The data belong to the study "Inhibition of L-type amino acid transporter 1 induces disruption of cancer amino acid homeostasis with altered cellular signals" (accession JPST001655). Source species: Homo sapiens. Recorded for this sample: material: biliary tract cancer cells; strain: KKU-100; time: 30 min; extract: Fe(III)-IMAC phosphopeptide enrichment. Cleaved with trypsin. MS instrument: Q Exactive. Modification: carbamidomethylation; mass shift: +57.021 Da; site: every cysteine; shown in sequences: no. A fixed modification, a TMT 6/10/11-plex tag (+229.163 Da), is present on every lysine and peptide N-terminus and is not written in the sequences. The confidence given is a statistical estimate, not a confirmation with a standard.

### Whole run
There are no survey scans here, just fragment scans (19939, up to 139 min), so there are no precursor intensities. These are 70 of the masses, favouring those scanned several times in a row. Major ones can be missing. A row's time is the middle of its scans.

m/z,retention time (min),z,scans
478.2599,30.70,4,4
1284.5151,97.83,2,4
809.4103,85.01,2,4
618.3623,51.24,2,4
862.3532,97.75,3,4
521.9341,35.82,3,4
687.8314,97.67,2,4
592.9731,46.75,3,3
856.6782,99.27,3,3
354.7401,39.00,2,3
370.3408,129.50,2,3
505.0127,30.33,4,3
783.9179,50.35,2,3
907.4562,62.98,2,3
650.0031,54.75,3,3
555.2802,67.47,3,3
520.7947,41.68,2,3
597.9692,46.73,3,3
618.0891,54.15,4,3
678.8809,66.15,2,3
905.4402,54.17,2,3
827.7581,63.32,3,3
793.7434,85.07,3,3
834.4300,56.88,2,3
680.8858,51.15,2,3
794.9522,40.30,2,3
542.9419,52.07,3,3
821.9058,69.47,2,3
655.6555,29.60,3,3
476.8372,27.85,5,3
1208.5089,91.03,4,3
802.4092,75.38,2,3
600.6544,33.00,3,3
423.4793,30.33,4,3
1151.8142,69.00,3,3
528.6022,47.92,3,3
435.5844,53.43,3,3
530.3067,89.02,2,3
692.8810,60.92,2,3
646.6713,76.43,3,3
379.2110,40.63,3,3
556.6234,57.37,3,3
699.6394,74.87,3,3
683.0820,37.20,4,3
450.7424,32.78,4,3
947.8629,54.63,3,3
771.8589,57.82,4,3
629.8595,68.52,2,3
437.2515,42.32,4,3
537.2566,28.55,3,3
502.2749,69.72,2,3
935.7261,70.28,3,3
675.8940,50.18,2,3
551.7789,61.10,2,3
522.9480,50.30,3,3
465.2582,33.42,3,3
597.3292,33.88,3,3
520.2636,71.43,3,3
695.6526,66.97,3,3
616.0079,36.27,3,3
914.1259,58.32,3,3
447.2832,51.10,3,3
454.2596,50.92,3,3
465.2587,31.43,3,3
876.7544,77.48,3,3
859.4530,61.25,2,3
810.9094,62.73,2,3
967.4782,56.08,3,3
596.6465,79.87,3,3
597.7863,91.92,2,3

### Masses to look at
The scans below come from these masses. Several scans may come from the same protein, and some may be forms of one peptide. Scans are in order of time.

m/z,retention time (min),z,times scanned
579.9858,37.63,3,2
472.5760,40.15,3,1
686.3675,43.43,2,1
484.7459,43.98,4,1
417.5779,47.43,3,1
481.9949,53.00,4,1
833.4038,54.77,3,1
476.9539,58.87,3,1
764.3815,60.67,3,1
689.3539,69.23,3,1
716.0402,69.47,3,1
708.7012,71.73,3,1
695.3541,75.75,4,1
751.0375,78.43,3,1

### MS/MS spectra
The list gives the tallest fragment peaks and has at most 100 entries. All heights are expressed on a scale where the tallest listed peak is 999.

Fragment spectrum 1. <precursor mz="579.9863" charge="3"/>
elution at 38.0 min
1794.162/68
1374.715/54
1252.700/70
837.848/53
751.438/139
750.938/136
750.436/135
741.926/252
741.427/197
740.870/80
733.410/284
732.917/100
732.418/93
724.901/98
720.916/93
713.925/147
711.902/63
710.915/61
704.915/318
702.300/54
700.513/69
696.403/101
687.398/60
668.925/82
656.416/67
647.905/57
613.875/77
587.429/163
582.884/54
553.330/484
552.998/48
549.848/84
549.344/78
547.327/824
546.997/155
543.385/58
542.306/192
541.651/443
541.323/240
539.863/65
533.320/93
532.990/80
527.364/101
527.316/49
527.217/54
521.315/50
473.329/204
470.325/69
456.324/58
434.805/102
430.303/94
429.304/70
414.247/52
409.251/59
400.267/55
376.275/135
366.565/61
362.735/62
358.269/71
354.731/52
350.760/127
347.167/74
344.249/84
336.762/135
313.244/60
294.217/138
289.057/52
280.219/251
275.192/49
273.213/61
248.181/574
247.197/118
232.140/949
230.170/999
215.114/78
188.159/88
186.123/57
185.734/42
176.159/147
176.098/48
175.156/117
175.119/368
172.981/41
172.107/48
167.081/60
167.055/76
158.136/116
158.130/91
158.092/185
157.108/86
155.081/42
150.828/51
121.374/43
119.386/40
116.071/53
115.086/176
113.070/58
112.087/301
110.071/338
Suggested sequence: KLPAARS(ph)EDGR
Confidence in the match: almost certain
From: 1-phosphatidylinositol 4,5-bisphosphate phosphodiesterase delta-3 (PLCD3, Q8N3E9)
Assigned peaks:
y1+	175.12
y2+	232.14
y3+	347.17
b1+	587.43
b1++	294.22
b2+	700.51
b2++	350.76
b4++	434.81
b5++	470.33
y1-H2O+	157.11
y1-NH3+	158.09
y2-NH3+	215.11
b6-NH3++	539.86
b7-H3PO4++	582.88
b9-H3PO4++	704.92
prec-H3PO4+++	547.33
imm(R-NH3)	112.09
whole tag	230.17

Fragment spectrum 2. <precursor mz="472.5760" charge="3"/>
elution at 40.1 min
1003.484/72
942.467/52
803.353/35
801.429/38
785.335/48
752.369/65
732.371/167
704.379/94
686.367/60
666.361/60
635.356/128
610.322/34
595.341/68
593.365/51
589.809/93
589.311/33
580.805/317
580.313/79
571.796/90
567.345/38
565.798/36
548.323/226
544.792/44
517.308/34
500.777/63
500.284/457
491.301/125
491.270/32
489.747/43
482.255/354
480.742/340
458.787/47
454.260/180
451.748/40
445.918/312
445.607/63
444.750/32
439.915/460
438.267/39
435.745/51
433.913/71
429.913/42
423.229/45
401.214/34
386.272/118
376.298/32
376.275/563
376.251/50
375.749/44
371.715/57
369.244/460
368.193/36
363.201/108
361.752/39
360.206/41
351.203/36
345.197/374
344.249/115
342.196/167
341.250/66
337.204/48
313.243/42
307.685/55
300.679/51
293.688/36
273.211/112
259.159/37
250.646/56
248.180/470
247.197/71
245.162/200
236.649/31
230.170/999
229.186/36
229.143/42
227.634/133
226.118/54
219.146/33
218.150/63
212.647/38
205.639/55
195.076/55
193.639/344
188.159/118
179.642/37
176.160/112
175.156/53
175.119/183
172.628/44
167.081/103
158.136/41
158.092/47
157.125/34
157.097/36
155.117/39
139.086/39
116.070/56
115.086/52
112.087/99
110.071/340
Suggested sequence: RMPS(ph)SGDK
Confidence in the match: almost certain
From: Macrophage immunometabolism regulator (MACIR, Q96GV9)
Assigned peaks:
y1+	376.28
y2+	491.30
y3+	548.32
y4+	635.36
b1+	386.27
b1++	193.64
b2+	517.31
b2++	259.16
b3++	307.69
y5-H3PO4+	704.38
y6-H3PO4+	801.43
y6-H3PO4++	401.21
b2-NH3+	500.28
b2-NH3++	250.65
b4-H3PO4++	342.20
b7-H3PO4+	942.47
prec-H3PO4+++	439.92
imm(R-NH3)	112.09
whole tag	230.17

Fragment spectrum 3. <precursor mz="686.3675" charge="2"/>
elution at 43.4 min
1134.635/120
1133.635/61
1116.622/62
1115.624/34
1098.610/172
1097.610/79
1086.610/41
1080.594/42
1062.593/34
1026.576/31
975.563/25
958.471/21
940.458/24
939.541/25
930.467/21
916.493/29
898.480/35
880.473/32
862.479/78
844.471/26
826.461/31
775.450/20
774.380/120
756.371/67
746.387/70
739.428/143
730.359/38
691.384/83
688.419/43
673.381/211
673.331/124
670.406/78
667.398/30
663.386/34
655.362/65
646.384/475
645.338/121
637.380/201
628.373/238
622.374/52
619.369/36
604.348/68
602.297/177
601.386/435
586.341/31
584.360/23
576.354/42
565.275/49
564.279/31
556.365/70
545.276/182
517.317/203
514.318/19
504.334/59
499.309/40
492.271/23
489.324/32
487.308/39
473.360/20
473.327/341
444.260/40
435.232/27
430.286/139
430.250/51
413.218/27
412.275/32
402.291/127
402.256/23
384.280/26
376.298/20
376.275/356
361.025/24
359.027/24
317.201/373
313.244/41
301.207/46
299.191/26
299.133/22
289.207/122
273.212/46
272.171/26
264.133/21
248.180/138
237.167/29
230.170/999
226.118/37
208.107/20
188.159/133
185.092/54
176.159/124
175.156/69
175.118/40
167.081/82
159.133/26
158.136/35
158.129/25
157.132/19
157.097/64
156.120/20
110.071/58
Suggested sequence: SISSS(ph)PQK
Confidence in the match: more likely than not
Next best: SISS(ph)SPQK - less likely; SIS(ph)SSPQK - less likely
The site of the modification is ambiguous.
From: Ubiquitin-associated protein 2-like (UBAP2L, Q14157)
Assigned peaks under the best match:
y1+	376.28
y2+	504.33
y3+	601.39
b1+	317.20
b2+	430.29
b3+	517.32
b4+	604.35
y2-NH3+	487.31
y3-NH3+	584.36
y4-H3PO4+	670.41
y6-H3PO4+	844.47
b2-H2O+	412.28
b3-H2O+	499.31
b4-H2O+	586.34
b7-H3PO4+	898.48
a1+	289.21
a2+	402.29
a3+	489.32
a4+	576.35
prec-H3PO4++	637.38
whole tag	230.17

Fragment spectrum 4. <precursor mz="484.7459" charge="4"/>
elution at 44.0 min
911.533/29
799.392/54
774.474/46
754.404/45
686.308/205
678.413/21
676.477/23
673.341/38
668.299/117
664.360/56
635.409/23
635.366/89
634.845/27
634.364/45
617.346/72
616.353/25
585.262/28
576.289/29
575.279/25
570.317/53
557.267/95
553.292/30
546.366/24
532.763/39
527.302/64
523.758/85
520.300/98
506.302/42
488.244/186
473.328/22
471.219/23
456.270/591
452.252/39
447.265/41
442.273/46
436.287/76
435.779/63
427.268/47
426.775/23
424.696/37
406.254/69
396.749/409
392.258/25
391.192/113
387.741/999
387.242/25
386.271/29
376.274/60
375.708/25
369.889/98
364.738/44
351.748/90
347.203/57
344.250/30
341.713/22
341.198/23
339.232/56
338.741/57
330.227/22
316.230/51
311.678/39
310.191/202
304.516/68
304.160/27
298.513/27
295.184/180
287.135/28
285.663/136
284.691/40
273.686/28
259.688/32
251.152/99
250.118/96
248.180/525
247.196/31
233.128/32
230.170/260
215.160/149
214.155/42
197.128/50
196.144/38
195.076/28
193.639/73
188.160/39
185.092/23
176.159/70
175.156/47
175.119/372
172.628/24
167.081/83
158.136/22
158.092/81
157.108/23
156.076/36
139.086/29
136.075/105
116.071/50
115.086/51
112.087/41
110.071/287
Suggested sequence: unknown

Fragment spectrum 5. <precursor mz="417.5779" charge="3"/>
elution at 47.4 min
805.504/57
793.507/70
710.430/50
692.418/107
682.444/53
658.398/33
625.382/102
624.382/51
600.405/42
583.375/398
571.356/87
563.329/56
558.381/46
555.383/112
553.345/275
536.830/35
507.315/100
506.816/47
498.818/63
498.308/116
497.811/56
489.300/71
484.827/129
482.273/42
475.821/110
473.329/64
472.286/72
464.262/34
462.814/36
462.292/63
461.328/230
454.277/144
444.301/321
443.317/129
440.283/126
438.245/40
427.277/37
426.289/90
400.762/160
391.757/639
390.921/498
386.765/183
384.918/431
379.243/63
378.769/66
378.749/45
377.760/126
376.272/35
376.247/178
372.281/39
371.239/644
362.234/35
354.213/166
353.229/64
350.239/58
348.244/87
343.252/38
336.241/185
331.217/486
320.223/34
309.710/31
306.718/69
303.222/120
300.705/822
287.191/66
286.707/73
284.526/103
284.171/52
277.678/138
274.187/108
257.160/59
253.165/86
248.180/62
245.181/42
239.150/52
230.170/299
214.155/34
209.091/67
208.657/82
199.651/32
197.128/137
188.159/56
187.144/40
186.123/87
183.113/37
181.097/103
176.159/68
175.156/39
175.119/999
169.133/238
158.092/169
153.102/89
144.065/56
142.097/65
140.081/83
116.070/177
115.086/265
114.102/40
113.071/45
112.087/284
Suggested sequence: TIRVT(ph)PVR
Confidence in the match: almost certain
From: E3 ubiquitin-protein ligase RNF26 (RNF26, Q9BY78)
Assigned peaks:
y1+	175.12
y2+	274.19
y3+	371.24
y3++	186.12
b1+	331.22
b2+	444.30
b3+	600.41
b3++	300.71
b4++	350.24
y1-NH3+	158.09
y2-NH3+	257.16
y3-H2O+	353.23
y3-NH3+	354.21
y4-H3PO4+	454.28
y5-H3PO4+	553.35
b2-H2O+	426.29
b3-NH3+	583.38
b4-NH3+	682.44
b5-H3PO4++	391.76
b6-H3PO4++	440.28
a1+	303.22
prec-H3PO4+++	384.92
internal PV-CO	169.13
internal PV	197.13
imm(R-NH3)	112.09
whole tag	230.17

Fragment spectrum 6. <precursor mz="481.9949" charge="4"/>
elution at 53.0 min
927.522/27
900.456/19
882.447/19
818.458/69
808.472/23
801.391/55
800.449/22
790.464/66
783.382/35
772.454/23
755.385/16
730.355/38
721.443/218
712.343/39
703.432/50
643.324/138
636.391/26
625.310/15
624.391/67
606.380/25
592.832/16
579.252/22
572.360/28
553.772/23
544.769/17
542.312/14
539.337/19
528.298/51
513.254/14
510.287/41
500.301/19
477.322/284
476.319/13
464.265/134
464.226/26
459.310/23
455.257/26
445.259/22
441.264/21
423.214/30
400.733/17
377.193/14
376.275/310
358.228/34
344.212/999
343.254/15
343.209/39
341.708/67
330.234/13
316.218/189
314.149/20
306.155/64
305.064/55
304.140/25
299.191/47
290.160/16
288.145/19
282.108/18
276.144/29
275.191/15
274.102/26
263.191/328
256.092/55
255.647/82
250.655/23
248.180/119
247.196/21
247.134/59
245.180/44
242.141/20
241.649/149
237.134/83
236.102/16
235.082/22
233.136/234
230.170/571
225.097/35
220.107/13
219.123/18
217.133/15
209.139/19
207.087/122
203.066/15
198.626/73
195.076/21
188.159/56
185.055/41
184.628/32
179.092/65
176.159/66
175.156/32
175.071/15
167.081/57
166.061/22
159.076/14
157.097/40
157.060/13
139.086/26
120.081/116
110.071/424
Suggested sequence: NPSDSAVHS(ph)PFTK
Confidence in the match: almost certain
From: Ubiquitin-associated protein 2-like (UBAP2L, Q14157)
Assigned peaks:
y1+	376.28
y2+	477.32
y3+	624.39
y4+	721.44
y6++	513.25
b1+	344.21
b2+	441.26
b3+	528.30
b4+	643.32
b5+	730.36
b6+	801.39
b7+	900.46
y2-H2O+	459.31
y3-H2O+	606.38
y4-H2O+	703.43
y5-H3PO4+	790.46
y6-H3PO4+	927.52
y6-H3PO4++	464.27
y9-H3PO4++	592.83
b3-H2O+	510.29
b4-H2O+	625.31
b5-H2O+	712.34
b6-H2O+	783.38
b7-H2O+	882.45
b9-H3PO4++	553.77
a1+	316.22
a3+	500.30
internal SA	159.08
internal SD-CO	175.07
internal SD-H2O	185.06
internal SD	203.07
internal VH-CO	209.14
internal VH	237.13
internal DSA-H2O	256.09
internal DSA	274.10
internal HS(ph)	305.06
imm(H)	110.07
imm(F)	120.08
whole tag	230.17

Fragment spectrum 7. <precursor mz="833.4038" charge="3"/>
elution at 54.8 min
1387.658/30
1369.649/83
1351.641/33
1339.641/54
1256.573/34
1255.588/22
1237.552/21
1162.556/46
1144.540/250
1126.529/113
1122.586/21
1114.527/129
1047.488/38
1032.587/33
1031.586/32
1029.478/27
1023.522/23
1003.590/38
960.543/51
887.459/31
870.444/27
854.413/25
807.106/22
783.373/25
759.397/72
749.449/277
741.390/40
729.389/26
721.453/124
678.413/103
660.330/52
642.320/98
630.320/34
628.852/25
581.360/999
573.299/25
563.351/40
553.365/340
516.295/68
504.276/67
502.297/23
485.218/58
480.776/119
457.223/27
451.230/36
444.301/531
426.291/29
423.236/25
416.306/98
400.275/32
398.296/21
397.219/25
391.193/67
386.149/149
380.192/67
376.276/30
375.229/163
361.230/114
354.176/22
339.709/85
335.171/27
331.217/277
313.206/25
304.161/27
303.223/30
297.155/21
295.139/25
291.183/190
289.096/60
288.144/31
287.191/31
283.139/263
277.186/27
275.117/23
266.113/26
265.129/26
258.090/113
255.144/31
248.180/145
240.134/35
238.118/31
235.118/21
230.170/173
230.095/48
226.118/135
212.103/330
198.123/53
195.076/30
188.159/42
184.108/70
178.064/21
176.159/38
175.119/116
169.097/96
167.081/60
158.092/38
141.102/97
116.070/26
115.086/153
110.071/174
Suggested sequence: TLHPAPNAPQPCQVSS(ph)LSER
Confidence in the match: more likely than not
Next best: TLHPAPNAPQPCQVS(ph)SLSER - less likely
The site of the modification is ambiguous.
From: 1-phosphatidylinositol 4,5-bisphosphate phosphodiesterase delta-3 (PLCD3, Q8N3E9)
Assigned peaks under the best match:
y1+	175.12
y2+	304.16
y3+	391.19
y4+	504.28
b1+	331.22
b2+	444.30
b3+	581.36
b3++	291.18
b4+	678.41
b4++	339.71
b5+	749.45
b5++	375.23
b7+	960.54
b7++	480.78
b8+	1031.59
b8++	516.30
b10++	628.85
b19++	1162.56
y1-NH3+	158.09
y5-H3PO4+	573.30
y6-H3PO4+	660.33
y7-H3PO4+	759.40
y8-H3PO4+	887.46
y9-H3PO4+	1047.49
y10-H3PO4+	1144.54
y12-H3PO4+	1369.65
b2-H2O+	426.29
b3-H2O+	563.35
a1+	303.22
a2+	416.31
a3+	553.37
a5+	721.45
a8+	1003.59
internal PA-CO	141.10
internal PA	169.10
internal PN-CO	184.11
internal PQ-CO	198.12
internal PN	212.10
internal PQ	226.12
internal PC-CO	230.10
internal HP	235.12
internal PC	258.09
internal APN	283.14
internal CQ	289.10
internal APQ	297.16
internal APNA	354.18
internal PAPN	380.19
internal QPC	386.15
internal PAPNA	451.23
internal PCQV	485.22
imm(H)	110.07
whole tag	230.17
b8+ isotope	1032.59

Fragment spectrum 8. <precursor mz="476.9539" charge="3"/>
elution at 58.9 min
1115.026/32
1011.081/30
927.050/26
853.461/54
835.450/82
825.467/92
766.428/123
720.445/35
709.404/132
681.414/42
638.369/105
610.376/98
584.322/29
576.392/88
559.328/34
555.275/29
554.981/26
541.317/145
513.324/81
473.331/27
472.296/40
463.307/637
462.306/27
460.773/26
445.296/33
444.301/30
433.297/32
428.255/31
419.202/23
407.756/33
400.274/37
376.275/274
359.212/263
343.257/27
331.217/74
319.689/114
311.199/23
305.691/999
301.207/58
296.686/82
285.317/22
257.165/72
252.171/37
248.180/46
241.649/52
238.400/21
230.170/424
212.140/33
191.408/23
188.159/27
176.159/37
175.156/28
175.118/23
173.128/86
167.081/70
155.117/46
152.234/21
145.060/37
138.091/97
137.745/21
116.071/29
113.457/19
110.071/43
Suggested sequence: ELS(-h2o)PAGSISK
Confidence in the match: more likely than not
From: Poly(A)-specific ribonuclease PARN (PARN, O95453), if the peptide is right
Assigned peaks:
y1+	376.28
y2+	463.31
y3+	576.39
y5+	720.45
b1+	359.21
b2+	472.30
b3+	541.32
b4+	638.37
b5+	709.40
b6+	766.43
b7+	853.46
y2-H2O+	445.30
b7-H2O+	835.45
a1+	331.22
a2+	444.30
a3+	513.32
a4+	610.38
a5+	681.41
a7+	825.47
whole tag	230.17

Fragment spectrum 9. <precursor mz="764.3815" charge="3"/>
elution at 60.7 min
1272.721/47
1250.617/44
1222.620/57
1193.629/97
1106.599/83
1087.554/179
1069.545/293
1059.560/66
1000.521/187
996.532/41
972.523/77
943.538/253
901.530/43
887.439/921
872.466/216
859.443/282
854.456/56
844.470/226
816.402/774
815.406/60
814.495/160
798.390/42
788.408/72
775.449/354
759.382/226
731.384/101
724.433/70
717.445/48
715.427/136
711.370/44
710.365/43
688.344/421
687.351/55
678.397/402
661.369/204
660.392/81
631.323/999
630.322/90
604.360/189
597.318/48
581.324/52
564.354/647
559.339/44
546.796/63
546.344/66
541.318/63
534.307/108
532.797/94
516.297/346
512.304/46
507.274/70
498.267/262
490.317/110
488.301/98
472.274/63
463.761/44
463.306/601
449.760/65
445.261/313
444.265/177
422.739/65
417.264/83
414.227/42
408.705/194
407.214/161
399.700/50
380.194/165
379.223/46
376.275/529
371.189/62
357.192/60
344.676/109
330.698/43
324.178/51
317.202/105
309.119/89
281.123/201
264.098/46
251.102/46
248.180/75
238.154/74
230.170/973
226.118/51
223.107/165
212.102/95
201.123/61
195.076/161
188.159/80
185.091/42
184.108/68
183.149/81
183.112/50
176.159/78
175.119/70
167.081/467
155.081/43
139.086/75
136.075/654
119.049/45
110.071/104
Suggested sequence: SQAN(deam)GAGALS(ph)YVSPNTSK
Confidence in the match: highly likely
From: Poly(A)-specific ribonuclease PARN (PARN, O95453)
Assigned peaks:
y1+	376.28
y2+	463.31
y3+	564.35
y4+	678.40
y5+	775.45
b1+	317.20
b2+	445.26
b3+	516.30
b4+	631.32
b5+	688.34
b6+	759.38
b7+	816.40
b8+	887.44
b9+	1000.52
y3-H2O+	546.34
y4-H2O+	660.39
y4-NH3+	661.37
y4-H2O++	330.70
y5-H2O++	379.22
y6-H2O+	844.47
y6-H2O++	422.74
y7-H2O+	943.54
y7-H2O++	472.27
y8-H2O+	1106.60
y9-H3PO4+	1193.63
y9-H3PO4++	597.32
b7-H2O+	798.39
b10-H3PO4+	1069.55
a2+	417.26
a3+	488.30
a6+	731.38
a7+	788.41
a8+	859.44
a9+	972.52
internal SP-H2O	167.08
internal PN-CO	184.11
internal SP	185.09
internal PN	212.10
imm(Y)	136.08
whole tag	230.17

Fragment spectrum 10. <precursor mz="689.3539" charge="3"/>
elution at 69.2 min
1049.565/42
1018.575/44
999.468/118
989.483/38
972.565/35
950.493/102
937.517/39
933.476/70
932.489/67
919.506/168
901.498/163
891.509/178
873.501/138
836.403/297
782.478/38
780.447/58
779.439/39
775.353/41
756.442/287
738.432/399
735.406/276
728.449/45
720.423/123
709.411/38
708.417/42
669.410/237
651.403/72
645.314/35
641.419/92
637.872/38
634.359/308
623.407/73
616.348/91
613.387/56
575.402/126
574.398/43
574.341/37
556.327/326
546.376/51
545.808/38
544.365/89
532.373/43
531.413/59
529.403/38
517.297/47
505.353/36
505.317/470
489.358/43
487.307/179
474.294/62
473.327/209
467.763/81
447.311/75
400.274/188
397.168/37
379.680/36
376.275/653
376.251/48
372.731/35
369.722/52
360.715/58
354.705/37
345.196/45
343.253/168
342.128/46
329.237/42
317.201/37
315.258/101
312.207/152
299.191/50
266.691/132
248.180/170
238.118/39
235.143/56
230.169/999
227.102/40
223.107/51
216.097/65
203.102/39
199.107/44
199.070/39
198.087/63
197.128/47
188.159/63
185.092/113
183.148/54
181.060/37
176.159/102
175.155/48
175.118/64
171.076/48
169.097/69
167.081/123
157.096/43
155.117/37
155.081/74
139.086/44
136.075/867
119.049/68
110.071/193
Suggested sequence: IGSS(ph)LSYVNTTEEK
Confidence in the match: more likely than not
Next best: IGSSLS(ph)YVNTTEEK - less likely; IGS(ph)SLSYVNTTEEK - less likely
The site of the modification is ambiguous.
From: Ubiquitin carboxyl-terminal hydrolase 32 (USP32, Q8NFA0)
Assigned peaks under the best match:
y1+	376.28
y2+	505.32
y3+	634.36
y4+	735.41
y6+	950.49
y7+	1049.57
b1+	343.25
b2+	400.27
b3+	487.31
y3-H2O+	616.35
y6-H2O+	932.49
y6-NH3+	933.48
b4-H3PO4+	556.33
b5-H3PO4+	669.41
b6-H3PO4+	756.44
b6-H2O+	836.40
b7-H3PO4+	919.51
b7-H2O+	999.47
b8-H3PO4+	1018.58
a1+	315.26
internal TT-H2O	185.09
internal NT-H2O	198.09
internal TT	203.10
internal NT	216.10
imm(Y)	136.08
whole tag	230.17

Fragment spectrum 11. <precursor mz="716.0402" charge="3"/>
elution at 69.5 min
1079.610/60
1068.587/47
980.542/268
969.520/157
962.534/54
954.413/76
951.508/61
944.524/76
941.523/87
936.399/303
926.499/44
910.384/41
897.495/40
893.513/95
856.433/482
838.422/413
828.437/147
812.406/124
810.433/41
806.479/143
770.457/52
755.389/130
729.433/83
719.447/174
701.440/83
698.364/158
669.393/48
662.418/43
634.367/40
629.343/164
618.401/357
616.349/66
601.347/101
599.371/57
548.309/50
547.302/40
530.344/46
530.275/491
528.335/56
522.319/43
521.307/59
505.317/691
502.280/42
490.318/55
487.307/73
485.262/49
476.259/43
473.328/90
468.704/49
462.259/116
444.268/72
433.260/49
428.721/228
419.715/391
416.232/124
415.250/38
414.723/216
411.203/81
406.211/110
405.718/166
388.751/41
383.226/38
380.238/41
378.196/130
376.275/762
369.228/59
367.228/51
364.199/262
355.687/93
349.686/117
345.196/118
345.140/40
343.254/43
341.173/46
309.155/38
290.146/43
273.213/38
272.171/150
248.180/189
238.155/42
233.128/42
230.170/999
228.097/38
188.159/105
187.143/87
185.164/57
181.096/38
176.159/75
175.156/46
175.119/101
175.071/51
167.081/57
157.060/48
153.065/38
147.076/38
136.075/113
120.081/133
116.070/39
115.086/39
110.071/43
Suggested sequence: DANVS(ph)GTLVSSSTLEK
Confidence in the match: almost certain
From: PRKC apoptosis WT1 regulator protein (PAWR, Q96IZ0)
Assigned peaks:
y1+	376.28
y2+	505.32
y3+	618.40
y4+	719.45
y5+	806.48
y6+	893.51
y7+	980.54
y8+	1079.61
b1+	345.20
b2+	416.23
b3+	530.28
b4+	629.34
b7+	954.41
y2-H2O+	487.31
y4-H2O+	701.44
y7-H2O+	962.53
b5-H3PO4+	698.36
b6-H3PO4+	755.39
b7-H3PO4+	856.43
b7-H2O+	936.40
b8-H3PO4+	969.52
b9-H3PO4+	1068.59
a3+	502.28
a4+	601.35
internal SS-CO	147.08
internal SS-H2O	157.06
internal SS	175.07
whole tag	230.17

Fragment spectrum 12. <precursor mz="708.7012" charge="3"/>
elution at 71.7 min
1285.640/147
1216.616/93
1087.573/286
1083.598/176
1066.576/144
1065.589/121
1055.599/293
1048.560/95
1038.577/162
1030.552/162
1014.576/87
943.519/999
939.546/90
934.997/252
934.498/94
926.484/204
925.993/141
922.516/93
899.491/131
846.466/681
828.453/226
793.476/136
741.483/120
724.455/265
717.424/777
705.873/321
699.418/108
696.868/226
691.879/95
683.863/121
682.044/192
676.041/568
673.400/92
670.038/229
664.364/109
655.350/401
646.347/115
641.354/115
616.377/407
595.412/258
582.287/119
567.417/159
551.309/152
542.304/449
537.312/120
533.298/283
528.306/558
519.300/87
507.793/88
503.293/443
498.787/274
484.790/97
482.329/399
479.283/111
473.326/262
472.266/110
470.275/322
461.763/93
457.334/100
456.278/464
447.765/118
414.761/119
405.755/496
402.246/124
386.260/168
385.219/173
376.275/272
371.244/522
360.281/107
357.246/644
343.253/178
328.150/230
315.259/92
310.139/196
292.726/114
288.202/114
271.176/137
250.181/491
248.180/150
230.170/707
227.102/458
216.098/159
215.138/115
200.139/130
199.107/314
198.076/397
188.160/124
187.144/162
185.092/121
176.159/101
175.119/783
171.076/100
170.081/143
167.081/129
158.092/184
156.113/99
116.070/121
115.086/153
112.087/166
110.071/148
Suggested sequence: LRLES(ph)EGSPETLTNLR
Confidence in the match: almost certain
From: Very-long-chain (3R)-3-hydroxyacyl-CoA dehydratase 3 (HACD3, Q9P035)
Assigned peaks:
y1+	175.12
y2+	288.20
y3+	402.25
y4+	503.29
y5+	616.38
y6+	717.42
y7+	846.47
y8+	943.52
y8++	472.27
y9+	1030.55
y10+	1087.57
y11+	1216.62
b1+	343.25
b2++	250.18
b4+	741.48
b4++	371.24
y1-NH3+	158.09
y2-NH3+	271.18
y3-NH3+	385.22
y6-H2O+	699.42
y7-H2O+	828.45
y12-H3PO4+	1285.64
b2-NH3+	482.33
b3-NH3+	595.41
b4-NH3+	724.46
b5-H3PO4++	405.76
b6-H3PO4+	939.55
b6-H3PO4++	470.28
b7-H3PO4++	498.79
b8-H3PO4+	1083.60
b8-H3PO4++	542.30
b8-H2O++	582.29
b10-H3PO4++	655.35
b11-H3PO4++	705.87
a1+	315.26
prec-H3PO4+++	676.04
internal SP-H2O	167.08
internal SP	185.09
internal TL-CO	187.14
internal PE-CO	199.11
internal TL	215.14
internal TN	216.10
internal PE	227.10
internal PET-H2O	310.14
internal PET	328.15
imm(R-NH3)	112.09
whole tag	230.17

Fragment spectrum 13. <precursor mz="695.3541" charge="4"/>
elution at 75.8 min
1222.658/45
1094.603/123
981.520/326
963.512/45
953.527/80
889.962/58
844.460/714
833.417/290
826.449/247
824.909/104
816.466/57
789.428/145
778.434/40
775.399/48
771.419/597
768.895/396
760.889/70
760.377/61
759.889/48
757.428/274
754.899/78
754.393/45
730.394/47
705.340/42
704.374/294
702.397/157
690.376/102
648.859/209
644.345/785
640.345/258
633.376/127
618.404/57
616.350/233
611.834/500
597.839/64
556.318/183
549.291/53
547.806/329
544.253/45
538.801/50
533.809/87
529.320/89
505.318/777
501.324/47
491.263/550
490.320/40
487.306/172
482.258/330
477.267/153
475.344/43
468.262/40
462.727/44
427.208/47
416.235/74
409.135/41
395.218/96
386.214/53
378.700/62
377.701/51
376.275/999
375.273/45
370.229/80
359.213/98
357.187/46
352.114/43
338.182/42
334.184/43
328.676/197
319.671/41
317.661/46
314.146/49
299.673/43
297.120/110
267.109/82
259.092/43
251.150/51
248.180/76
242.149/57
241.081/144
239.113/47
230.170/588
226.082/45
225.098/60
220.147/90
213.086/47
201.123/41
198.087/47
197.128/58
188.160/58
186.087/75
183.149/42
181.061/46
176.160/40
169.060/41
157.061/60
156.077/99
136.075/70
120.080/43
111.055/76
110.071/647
Suggested sequence: EGLDISHLQGQEELLSS(ph)QEK
Confidence in the match: highly likely
Next best: EGLDISHLQGQEELLS(ph)SQEK - less likely
The site of the modification is ambiguous.
From: Solute carrier family 12 member 2 (SLC12A2, P55011)
Assigned peaks under the best match:
y1+	376.28
y2+	505.32
y3+	633.38
b1+	359.21
b2+	416.24
b3+	529.32
b4+	644.35
b5+	757.43
b6+	844.46
b7+	981.52
b7++	491.26
b8+	1094.60
b8++	547.81
b9+	1222.66
b9++	611.83
b10++	640.35
b11++	704.37
b12++	768.90
b13++	833.42
b14++	889.96
y2-H2O+	487.31
y3-NH3+	616.35
y4-H3PO4+	702.40
y5-H3PO4+	789.43
y5-H3PO4++	395.22
b6-H2O+	826.45
b7-H2O+	963.51
b7-H2O++	482.26
b8-H2O++	538.80
b12-H2O++	759.89
b12-NH3++	760.38
b13-NH3++	824.91
a3+	501.32
a6+	816.47
a7+	953.53
internal QG	186.09
internal IS	201.12
internal SH	225.10
internal EE-H2O	241.08
internal LQ	242.15
internal HL	251.15
internal EE	259.09
internal QGQ	314.15
internal ISH	338.18
imm(H)	110.07
whole tag	230.17

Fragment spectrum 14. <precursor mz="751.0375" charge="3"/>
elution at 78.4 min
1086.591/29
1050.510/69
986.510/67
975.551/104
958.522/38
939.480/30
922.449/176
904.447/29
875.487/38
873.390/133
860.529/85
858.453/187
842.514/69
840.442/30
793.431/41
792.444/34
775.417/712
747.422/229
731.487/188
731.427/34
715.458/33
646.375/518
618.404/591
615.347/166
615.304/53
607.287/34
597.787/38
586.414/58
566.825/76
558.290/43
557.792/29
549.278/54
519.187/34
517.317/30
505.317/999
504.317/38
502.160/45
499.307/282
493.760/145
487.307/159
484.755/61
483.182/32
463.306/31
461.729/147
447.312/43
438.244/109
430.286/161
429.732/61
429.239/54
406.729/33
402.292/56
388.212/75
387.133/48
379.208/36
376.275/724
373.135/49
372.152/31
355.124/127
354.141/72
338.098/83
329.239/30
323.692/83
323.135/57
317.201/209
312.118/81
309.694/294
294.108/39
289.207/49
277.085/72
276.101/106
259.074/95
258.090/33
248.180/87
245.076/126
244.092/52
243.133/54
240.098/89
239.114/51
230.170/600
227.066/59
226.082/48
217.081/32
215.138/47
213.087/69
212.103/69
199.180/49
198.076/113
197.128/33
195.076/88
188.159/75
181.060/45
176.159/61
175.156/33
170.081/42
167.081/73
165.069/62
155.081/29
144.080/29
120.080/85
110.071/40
Suggested sequence: SLS(ph)FEM(ox)QQDELIEK
Confidence in the match: almost certain
From: Influenza virus NS1A-binding protein (IVNS1ABP, Q9Y6Y0)
Assigned peaks:
y1+	376.28
y2+	505.32
y3+	618.40
y4+	731.49
y5+	860.53
y6+	975.55
b1+	317.20
b2+	430.29
b5+	873.39
y2-H2O+	487.31
y5-H2O+	842.51
y6-NH3+	958.52
y7-NH3+	1086.59
b3-H3PO4+	499.31
b4-H3PO4+	646.38
b5-H3PO4+	775.42
b6-H3PO4+	922.45
b7-H3PO4+	1050.51
a1+	289.21
a2+	402.29
internal EL-CO	215.14
internal DE-CO	217.08
internal DE-H2O	227.07
internal EL	243.13
internal QD	244.09
internal DE	245.08
internal EM(ox)-H2O	259.07
internal M(ox)Q	276.10
internal EM(ox)	277.09
internal QDE-H2O	355.12
internal QQD	372.15
internal QDE	373.14
internal M(ox)QQD	519.19
imm(F)	120.08
whole tag	230.17

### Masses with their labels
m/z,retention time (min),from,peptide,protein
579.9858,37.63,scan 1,KLPAARS(ph)EDGR,PLCD3
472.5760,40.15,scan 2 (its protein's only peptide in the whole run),RMPS(ph)SGDK,MACIR (rests on one peptide)
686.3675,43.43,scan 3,SISSS(ph)PQK (site uncertain),UBAP2L
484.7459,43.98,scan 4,unassigned,-
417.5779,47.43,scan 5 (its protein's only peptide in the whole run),TIRVT(ph)PVR,RNF26 (rests on one peptide)
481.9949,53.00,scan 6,NPSDSAVHS(ph)PFTK,UBAP2L
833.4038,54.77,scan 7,TLHPAPNAPQPCQVSS(ph)LSER (site uncertain),PLCD3
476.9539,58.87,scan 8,ELS(-h2o)PAGSISK (uncertain),"PARN, if the peptide is right"
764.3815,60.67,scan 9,SQAN(deam)GAGALS(ph)YVSPNTSK,PARN
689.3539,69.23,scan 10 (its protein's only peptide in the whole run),IGSS(ph)LSYVNTTEEK (site uncertain),USP32 (rests on one peptide)
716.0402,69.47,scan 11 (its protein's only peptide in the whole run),DANVS(ph)GTLVSSSTLEK,PAWR (rests on one peptide)
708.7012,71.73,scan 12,LRLES(ph)EGSPETLTNLR,HACD3
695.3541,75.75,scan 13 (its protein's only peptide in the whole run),EGLDISHLQGQEELLSS(ph)QEK (site uncertain),SLC12A2 (rests on one peptide)
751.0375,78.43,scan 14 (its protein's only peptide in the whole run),SLS(ph)FEM(ox)QQDELIEK,IVNS1ABP (rests on one peptide)

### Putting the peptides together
- Scans 1 and 7: 2 peptides of 1-phosphatidylinositol 4,5-bisphosphate phosphodiesterase delta-3 (PLCD3, Q8N3E9). These scans cover residues 483-493 and 542-561 of its 789 residues.
- Scans 3 and 6: 2 peptides of Ubiquitin-associated protein 2-like (UBAP2L, Q14157). These scans cover residues 408-420 and 605-612 of its 1087 residues.